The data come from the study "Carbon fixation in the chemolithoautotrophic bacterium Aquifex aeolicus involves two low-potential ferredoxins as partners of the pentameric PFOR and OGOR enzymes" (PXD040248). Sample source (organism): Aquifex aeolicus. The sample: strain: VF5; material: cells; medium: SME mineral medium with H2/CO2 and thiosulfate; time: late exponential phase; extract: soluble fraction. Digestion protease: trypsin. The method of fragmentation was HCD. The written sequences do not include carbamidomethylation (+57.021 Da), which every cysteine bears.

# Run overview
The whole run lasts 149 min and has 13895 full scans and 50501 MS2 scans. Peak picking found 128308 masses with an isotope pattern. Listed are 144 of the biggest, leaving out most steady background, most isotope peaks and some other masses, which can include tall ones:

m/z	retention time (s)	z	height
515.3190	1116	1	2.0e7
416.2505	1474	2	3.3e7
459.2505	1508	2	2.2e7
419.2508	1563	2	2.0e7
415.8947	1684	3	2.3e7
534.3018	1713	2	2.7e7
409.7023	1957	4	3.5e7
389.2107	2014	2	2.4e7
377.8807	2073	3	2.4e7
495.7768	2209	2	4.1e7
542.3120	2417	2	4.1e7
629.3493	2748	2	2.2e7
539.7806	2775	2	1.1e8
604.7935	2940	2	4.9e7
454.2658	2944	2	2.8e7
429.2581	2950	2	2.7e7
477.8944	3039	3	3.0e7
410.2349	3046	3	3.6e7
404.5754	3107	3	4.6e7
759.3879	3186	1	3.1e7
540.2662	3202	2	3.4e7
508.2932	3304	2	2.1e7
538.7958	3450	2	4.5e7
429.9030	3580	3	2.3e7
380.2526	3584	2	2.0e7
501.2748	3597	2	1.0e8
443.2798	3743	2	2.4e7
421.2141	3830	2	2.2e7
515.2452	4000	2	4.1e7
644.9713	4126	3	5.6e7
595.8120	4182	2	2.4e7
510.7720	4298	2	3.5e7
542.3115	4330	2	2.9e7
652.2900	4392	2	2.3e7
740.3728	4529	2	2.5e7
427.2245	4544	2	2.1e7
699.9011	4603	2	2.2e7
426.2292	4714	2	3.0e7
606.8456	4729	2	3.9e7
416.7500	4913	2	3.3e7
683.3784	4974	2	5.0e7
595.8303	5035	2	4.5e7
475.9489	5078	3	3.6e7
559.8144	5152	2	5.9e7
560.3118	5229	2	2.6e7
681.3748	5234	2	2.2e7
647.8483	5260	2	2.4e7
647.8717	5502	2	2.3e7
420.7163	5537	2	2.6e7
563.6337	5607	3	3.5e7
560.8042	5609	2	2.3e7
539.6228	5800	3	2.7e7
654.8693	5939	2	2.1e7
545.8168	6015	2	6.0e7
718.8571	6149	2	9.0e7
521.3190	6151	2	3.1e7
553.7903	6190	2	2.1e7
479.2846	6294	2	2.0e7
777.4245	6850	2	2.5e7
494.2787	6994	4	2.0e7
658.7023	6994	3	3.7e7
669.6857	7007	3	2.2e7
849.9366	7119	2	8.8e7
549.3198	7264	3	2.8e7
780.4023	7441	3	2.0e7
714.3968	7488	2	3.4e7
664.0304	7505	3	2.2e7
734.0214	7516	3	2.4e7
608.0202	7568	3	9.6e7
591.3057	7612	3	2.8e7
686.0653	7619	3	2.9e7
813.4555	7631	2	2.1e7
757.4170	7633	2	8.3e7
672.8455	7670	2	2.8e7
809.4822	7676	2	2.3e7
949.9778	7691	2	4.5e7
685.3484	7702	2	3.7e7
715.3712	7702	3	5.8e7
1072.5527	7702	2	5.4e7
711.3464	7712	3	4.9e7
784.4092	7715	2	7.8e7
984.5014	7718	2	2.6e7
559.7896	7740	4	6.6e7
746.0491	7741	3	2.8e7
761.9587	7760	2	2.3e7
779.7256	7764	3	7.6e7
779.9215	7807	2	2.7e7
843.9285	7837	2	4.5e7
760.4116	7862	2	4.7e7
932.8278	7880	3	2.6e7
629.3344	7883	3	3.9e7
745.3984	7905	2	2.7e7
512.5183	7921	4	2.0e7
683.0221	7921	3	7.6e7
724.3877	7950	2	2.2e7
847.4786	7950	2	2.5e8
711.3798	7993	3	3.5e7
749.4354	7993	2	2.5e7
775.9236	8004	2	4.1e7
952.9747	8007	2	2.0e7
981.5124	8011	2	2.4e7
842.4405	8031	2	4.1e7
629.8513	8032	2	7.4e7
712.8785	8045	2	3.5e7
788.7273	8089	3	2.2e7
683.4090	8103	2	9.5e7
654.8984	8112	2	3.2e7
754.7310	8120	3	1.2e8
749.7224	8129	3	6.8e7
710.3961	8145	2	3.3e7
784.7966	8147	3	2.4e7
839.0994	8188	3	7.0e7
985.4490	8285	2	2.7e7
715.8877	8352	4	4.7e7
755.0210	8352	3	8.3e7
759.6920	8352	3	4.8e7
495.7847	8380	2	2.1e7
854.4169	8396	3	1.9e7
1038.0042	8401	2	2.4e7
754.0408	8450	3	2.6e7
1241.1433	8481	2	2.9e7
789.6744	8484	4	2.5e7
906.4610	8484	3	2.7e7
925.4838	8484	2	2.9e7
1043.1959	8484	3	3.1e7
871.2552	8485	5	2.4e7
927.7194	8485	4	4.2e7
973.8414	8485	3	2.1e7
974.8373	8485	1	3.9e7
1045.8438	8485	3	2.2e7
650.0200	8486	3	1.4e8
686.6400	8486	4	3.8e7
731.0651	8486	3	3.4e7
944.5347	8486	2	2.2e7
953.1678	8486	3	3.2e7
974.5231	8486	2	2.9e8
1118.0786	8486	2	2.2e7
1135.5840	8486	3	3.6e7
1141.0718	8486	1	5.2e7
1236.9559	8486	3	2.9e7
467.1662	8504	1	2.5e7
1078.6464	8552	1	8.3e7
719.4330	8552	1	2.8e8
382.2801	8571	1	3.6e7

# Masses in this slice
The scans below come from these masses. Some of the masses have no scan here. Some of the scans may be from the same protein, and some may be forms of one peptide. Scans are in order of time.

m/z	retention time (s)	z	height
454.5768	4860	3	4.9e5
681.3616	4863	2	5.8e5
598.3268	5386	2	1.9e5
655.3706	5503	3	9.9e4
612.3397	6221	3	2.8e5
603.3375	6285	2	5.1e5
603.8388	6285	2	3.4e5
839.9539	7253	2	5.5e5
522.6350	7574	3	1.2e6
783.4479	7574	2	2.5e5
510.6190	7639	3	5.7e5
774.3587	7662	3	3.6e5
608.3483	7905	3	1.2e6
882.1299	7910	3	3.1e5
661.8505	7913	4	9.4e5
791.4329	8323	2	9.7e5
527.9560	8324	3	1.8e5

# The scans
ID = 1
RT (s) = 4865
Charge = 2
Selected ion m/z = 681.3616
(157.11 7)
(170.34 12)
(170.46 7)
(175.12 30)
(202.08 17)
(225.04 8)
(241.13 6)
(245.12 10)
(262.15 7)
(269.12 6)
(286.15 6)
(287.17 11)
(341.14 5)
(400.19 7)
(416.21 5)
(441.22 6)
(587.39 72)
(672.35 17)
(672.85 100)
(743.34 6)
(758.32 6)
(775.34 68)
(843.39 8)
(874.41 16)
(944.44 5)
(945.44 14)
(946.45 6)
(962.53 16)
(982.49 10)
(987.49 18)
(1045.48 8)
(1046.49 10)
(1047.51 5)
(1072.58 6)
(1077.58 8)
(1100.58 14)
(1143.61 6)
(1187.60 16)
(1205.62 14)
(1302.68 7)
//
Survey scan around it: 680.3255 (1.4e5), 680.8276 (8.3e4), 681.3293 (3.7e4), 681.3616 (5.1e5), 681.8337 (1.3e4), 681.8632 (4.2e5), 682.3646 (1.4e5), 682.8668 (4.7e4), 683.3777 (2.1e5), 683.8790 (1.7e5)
What each peak is:
y1 +R: 175.12
y2 +S: 262.15
y5 +VLI: 587.39
y8 +PYD: 962.53
y10 +EN: 1205.62
b2 +RE: 286.15
b3 +N: 400.19
b6 +PYD: 775.34
b7 +V: 874.41
b8 +L: 987.49
b9 +I: 1100.58
b10 +S: 1187.60
y1-H2O: 157.11
y2-NH3: 245.12
b2-NH3: 269.12
b6-NH3: 758.32
a9: 1072.58
precursor-H2O^2: 672.35
precursor-NH3^2: 672.85
int ENP: 341.14
Best candidate: RENPYDVLISR (0.99)
Another precursor seems to contribute: SGGLTTTTAEM(+15.99)FK, 2+, precursor 680.32. Ions: b3 202.08, b5 416.21, y3 441.22, y7 843.39, y8 944.44, y9 1045.48

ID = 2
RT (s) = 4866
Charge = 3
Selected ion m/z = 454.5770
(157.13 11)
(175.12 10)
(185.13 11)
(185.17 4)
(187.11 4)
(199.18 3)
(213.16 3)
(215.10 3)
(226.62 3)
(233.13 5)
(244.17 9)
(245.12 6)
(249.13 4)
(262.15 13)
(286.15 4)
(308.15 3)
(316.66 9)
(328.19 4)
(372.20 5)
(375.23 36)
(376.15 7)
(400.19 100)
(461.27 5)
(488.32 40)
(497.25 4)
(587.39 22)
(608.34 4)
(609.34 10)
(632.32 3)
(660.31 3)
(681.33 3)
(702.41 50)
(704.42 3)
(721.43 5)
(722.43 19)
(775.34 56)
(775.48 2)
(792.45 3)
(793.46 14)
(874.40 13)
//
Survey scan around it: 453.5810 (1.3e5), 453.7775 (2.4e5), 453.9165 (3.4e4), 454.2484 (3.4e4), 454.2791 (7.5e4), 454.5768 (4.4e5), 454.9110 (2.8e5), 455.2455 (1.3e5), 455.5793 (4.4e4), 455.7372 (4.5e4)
Same neutral mass as scan 1, at another charge and at about the same time. Recurring here: scan 1's b2, b3, b6, b7, y1, y2 and y5.
What each peak is:
y1 +R: 175.12
y2 +S: 262.15
y3 +I: 375.23
y4 +L: 488.32
y5 +V: 587.39
y6 +D: 702.41
b2 +RE: 286.15
b3 +N: 400.19
b4 +P: 497.25
b4^2: 249.13
b5 +Y: 660.31
b6 +D: 775.34
b7 +V: 874.40
y2-NH3: 245.12
a3: 372.20
a5: 632.32
int VL-CO: 185.17
int DV-CO: 187.11
int VL: 213.16
int DV: 215.10
int DVL: 328.19
int PYD: 376.15
Best candidate: RENPYDVLISR (0.99)

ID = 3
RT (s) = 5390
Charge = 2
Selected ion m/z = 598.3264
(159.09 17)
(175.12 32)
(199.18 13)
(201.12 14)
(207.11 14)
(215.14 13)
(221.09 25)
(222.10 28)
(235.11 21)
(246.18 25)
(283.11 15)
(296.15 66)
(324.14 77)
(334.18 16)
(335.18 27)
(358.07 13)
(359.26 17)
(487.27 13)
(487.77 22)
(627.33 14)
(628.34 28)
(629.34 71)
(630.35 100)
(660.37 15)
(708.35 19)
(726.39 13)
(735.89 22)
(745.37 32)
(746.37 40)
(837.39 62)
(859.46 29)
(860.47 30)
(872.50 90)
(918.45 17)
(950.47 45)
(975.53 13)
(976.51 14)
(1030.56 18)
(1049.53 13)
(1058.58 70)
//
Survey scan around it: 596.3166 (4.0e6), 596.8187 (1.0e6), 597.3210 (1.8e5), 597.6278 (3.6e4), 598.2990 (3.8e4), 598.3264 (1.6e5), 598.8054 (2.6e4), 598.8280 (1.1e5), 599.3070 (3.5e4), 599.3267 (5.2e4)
What each peak is:
y2 +VK: 246.18
y3 +L: 359.26
y8: 872.50
y9 +W: 1058.58
b2 +HW: 324.14
b6: 708.35
b7 +E: 837.39
b8 +L: 950.47
b9 +V: 1049.53
a2: 296.15
immonium W: 159.09
Best candidate: HWGVEVELVK (0.99)

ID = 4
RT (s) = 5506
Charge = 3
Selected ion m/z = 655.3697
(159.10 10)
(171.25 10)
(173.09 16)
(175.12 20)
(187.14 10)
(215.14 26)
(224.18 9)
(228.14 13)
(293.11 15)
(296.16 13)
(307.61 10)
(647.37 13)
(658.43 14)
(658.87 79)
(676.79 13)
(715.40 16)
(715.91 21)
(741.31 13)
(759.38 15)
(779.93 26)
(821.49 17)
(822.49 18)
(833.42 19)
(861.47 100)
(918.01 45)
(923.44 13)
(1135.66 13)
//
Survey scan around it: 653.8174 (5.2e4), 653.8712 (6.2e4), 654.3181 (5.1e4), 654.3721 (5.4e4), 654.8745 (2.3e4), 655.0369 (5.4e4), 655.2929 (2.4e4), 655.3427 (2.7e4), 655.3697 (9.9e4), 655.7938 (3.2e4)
What each peak is:
y1 +R: 175.12
y13^2: 658.87
y14^2 +L: 715.40
y15^2 +E: 779.93
y16^2 +Y: 861.47
y17^2 +L: 918.01
b5: 647.37
b2-H2O: 224.18
int YE: 293.11
Best candidate: KLYELPSGSVIGTSSLRR picked at isotope +1 (0.90)

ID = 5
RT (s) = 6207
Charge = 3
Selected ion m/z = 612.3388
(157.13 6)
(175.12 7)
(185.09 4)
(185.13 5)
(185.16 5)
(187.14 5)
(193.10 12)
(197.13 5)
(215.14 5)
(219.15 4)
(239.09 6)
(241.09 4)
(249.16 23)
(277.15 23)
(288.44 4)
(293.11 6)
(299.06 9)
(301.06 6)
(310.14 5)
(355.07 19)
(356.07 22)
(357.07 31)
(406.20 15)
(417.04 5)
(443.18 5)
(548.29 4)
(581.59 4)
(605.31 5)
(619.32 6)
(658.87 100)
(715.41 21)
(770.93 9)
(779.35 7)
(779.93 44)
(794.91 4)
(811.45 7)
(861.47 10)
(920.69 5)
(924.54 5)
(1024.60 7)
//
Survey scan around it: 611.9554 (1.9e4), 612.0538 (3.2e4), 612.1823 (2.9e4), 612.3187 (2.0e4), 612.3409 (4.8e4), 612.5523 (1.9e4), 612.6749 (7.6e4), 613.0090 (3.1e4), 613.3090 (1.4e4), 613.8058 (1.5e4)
What each peak is:
y1 +R: 175.12
y13^2: 658.87
y14^2 +L: 715.41
y15^2 +E: 779.93
y16^2 +Y: 861.47
b2 +LY: 277.15
b3 +E: 406.20
y15-H2O^2: 770.93
a2: 249.16
int PS: 185.09
int YE: 293.11
Best candidate: LYELPSGSVIGTSSLRR (0.90)

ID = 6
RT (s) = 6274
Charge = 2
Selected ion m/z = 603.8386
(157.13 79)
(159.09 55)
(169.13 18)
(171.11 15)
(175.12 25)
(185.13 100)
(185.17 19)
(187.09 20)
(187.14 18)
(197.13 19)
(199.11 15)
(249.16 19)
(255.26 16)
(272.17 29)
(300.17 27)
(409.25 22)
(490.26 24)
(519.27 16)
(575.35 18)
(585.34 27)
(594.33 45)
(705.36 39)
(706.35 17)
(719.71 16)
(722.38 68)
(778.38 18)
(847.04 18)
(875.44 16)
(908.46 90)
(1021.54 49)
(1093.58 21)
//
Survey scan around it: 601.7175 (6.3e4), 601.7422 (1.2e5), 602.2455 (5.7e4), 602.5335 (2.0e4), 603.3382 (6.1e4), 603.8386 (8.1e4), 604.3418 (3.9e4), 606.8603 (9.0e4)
What each peak is:
y3 +YVK: 409.25
y5 +AN: 594.33
y6 +Q: 722.38
y7 +W: 908.46
y8 +L: 1021.54
b2 +LA: 185.13
y6-NH3: 705.36
a2: 157.13
int LW-CO: 272.17
int LW: 300.17
immonium W: 159.09
Best candidate: LALWQANYVK picked at isotope +1 (0.99)

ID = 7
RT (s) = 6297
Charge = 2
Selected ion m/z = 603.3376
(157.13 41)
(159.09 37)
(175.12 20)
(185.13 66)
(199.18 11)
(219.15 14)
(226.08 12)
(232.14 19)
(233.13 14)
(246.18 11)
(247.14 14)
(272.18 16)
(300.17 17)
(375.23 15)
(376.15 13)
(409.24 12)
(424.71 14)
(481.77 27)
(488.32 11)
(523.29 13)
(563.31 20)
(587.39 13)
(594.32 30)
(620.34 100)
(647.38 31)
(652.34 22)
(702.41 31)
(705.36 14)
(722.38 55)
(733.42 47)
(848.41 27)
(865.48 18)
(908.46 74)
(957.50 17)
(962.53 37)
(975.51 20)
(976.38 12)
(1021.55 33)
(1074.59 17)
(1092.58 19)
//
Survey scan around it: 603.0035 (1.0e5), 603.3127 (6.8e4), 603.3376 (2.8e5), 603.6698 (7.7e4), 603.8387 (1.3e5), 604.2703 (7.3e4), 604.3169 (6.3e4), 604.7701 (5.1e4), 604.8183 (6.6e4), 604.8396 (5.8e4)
What each peak is:
y2 +VK: 246.18
y3 +Y: 409.24
y4 +N: 523.29
y5 +A: 594.32
y6 +Q: 722.38
y7 +W: 908.46
y8 +L: 1021.55
y9 +A: 1092.58
b2 +LA: 185.13
y6-NH3: 705.36
a2: 157.13
immonium W: 159.09
Best candidate: LALWQANYVK (0.99)

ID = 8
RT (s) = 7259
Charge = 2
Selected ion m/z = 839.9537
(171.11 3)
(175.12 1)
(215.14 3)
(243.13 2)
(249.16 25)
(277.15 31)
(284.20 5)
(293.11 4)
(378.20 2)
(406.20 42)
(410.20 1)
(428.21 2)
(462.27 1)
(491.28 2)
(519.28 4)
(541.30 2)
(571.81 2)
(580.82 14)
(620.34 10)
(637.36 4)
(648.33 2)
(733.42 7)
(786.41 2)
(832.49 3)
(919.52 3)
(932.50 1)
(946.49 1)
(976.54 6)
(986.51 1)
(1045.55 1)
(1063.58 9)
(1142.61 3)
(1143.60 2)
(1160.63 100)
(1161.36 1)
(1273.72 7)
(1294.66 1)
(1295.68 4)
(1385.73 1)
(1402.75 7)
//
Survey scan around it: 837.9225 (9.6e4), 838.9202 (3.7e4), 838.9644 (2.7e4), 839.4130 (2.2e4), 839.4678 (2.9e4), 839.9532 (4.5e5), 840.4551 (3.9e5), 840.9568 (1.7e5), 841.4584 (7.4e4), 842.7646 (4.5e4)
Compared with scan 5, this peptide measures about 156.10 Da lighter. The peaks in common include scan 5's b2, b3 and y1. Shifted by that mass, divided by the ion's charge: that scan's y13^2 to 580.82 (y12^2 here), y14^2 to 637.36 (y13^2 here).
What each peak is:
y1 +R: 175.12
y4 +SSL: 462.27
y6 +GT: 620.34
y7 +I: 733.42
y8 +V: 832.49
y9 +S: 919.52
y10 +G: 976.54
y11 +S: 1063.58
y12 +P: 1160.63
y12^2: 580.82
y13 +L: 1273.72
y13^2: 637.36
y14 +E: 1402.75
b2 +LY: 277.15
b3 +E: 406.20
b4 +L: 519.28
b9: 946.49
y12-H2O: 1142.61
y12-NH3: 1143.60
y12-H2O^2: 571.81
y14-NH3: 1385.73
a2: 249.16
a3: 378.20
int IG: 171.11
int EL-CO: 215.14
int EL: 243.13
int YE: 293.11
int PSGSV: 428.21
int PSGSVI: 541.30
Best candidate: LYELPSGSVIGTSSLR (0.99)

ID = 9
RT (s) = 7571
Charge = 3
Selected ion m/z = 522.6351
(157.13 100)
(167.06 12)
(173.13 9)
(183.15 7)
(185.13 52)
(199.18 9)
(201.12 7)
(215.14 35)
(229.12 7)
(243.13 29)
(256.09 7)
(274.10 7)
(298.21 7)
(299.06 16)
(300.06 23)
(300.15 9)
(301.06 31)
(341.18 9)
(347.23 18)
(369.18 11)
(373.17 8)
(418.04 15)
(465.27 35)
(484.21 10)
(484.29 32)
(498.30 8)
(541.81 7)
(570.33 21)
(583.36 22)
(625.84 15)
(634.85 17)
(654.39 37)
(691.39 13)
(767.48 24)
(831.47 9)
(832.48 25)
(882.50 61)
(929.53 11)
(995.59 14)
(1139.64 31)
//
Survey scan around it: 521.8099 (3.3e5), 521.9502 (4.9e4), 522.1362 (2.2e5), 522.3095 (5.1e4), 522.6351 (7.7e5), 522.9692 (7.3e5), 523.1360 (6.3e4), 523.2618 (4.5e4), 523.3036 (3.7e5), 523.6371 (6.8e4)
What each peak is:
y3 +SLK: 347.23
y4 +H: 484.29
y5 +V: 583.36
y6 +A: 654.39
y7 +L: 767.48
y8 +D: 882.50
y9 +I: 995.59
y9^2: 498.30
y10^2 +S: 541.81
y11 +G: 1139.64
y11^2: 570.33
y12^2 +E: 634.85
y13^2 +L: 691.39
b2 +AL: 185.13
b3 +L: 298.21
y12-H2O^2: 625.84
a2: 157.13
int SI-CO: 173.13
int SI: 201.12
int LE-CO: 215.14
int ID: 229.12
int LE: 243.13
int EGS-H2O: 256.09
int EGS: 274.10
int LEG: 300.15
int GSID: 373.17
Best candidate: ALLEGSIDLAVHSLK (0.99)

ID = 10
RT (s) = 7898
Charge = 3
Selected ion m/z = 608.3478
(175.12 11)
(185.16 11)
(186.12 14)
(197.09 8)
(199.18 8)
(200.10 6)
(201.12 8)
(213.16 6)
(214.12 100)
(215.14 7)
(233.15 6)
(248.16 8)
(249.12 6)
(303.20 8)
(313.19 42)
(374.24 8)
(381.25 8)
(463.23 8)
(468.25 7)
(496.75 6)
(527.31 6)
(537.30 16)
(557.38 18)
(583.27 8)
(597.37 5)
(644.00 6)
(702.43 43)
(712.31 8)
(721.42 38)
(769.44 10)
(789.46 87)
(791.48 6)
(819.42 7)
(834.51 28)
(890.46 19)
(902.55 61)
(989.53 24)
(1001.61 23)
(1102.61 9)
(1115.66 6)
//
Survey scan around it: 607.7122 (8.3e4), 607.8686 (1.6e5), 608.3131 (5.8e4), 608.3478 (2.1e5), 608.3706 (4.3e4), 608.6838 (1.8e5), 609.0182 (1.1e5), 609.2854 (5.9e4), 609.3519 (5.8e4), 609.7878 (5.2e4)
What each peak is:
y3 +GVK: 303.20
y4 +A: 374.24
y5 +Y: 537.30
y7 +LA: 721.42
y8 +I: 834.51
b7: 819.42
b8 +A: 890.46
b9 +V: 989.53
b10 +I: 1102.61
Best candidate: LKEGLYDAVILAYAGVK (0.90)

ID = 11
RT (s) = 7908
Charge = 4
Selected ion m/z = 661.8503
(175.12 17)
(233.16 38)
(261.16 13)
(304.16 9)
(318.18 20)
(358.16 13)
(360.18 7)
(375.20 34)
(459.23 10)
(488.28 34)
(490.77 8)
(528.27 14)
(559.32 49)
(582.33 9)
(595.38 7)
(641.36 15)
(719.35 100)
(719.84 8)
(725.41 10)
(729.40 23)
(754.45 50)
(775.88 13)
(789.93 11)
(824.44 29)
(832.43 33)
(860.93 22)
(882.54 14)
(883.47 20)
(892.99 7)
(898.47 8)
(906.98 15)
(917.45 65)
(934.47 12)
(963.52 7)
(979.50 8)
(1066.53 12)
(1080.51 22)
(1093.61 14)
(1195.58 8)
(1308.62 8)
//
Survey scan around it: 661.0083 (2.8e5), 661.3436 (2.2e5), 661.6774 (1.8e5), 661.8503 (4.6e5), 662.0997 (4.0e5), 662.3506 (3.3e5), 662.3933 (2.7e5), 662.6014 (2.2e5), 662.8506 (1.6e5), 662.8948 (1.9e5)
What each peak is:
y1 +R: 175.12
y2 +E: 304.16
y3 +A: 375.20
y4 +I: 488.28
y5 +A: 559.32
y6 +C: 719.35
y6^2: 360.18
y7 +L: 832.43
y8 +F: 979.50
y9 +S: 1066.53
y10 +E: 1195.58
y12^2 +NE: 719.84
b4: 528.27
b5 +L: 641.36
b6 +I: 754.45
b7 +K: 882.54
b12^2: 725.41
b13^2 +E: 789.93
b15^2 +SF: 906.98
b16^2 +L: 963.52
b14-H2O^2: 824.44
b15-NH3^2: 898.47
int FL-CO: 233.16
int FL: 261.16
Best candidate: RIEELIKPLNNEESFLCAIAER (0.99)

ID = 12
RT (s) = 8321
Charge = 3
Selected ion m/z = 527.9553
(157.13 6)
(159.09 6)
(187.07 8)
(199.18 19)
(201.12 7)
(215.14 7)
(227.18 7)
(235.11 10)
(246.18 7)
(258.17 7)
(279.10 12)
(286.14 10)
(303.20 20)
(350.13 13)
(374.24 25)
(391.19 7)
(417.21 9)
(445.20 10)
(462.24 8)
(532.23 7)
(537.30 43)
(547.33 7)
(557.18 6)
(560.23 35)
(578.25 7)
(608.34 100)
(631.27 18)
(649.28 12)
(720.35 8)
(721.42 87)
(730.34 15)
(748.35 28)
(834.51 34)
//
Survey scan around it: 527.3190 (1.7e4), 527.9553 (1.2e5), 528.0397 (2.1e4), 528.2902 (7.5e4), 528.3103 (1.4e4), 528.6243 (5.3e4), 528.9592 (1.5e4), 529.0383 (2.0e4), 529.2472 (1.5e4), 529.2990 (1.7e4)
Against scan 10, this peptide measures about 241.18 Da lighter. Shared peaks include scan 10's y3, y4, y5, y7 and y8. Shifted by that mass: that scan's b7 to 578.25 (b5 here), b8 to 649.28 (b6 here), b9 to 748.35 (b7 here).
What each peak is:
y2 +VK: 246.18
y3 +G: 303.20
y4 +A: 374.24
y5 +Y: 537.30
y6 +A: 608.34
y7 +L: 721.42
y8 +I: 834.51
b2 +EG: 187.07
b5 +LYD: 578.25
b6 +A: 649.28
b7 +V: 748.35
b4-H2O: 445.20
b5-H2O: 560.23
b6-H2O: 631.27
b7-H2O: 730.34
a7: 720.35
int IL-CO: 199.18
int IL: 227.18
int AY: 235.11
int YD: 279.10
int DAV: 286.14
int YDA: 350.13
int YAGV: 391.19
Best candidate: EGLYDAVILAYAGVK (0.99)

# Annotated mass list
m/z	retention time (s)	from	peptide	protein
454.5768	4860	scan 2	RENPYDVLISR	hemC
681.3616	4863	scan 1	RENPYDVLISR	hemC
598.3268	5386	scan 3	HWGVEVELVK	hemC
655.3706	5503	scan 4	KLYELPSGSVIGTSSLRR picked at isotope +1	hemC
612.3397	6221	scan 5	LYELPSGSVIGTSSLRR	hemC
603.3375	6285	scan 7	LALWQANYVK	hemC
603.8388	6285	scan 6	LALWQANYVK picked at isotope +1	hemC
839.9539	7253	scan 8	LYELPSGSVIGTSSLR	hemC
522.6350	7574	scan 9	ALLEGSIDLAVHSLK	hemC
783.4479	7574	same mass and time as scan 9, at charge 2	ALLEGSIDLAVHSLK	hemC
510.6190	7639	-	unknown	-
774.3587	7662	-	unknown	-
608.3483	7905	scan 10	LKEGLYDAVILAYAGVK	hemC
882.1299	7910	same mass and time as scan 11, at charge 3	RIEELIKPLNNEESFLCAIAER	hemC
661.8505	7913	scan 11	RIEELIKPLNNEESFLCAIAER	hemC
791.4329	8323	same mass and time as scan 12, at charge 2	EGLYDAVILAYAGVK	hemC
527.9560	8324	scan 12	EGLYDAVILAYAGVK	hemC

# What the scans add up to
- Scans 1, 2, 3, 4, 5, 6, 7, 8, 9, 10, 11 and 12: 10 peptides of Porphobilinogen deaminase (hemC, O66621). These scans cover residues 12-21, 27-36, 65-79, 97-107, 111-128, 155-171 and 205-226 of its 304 residues.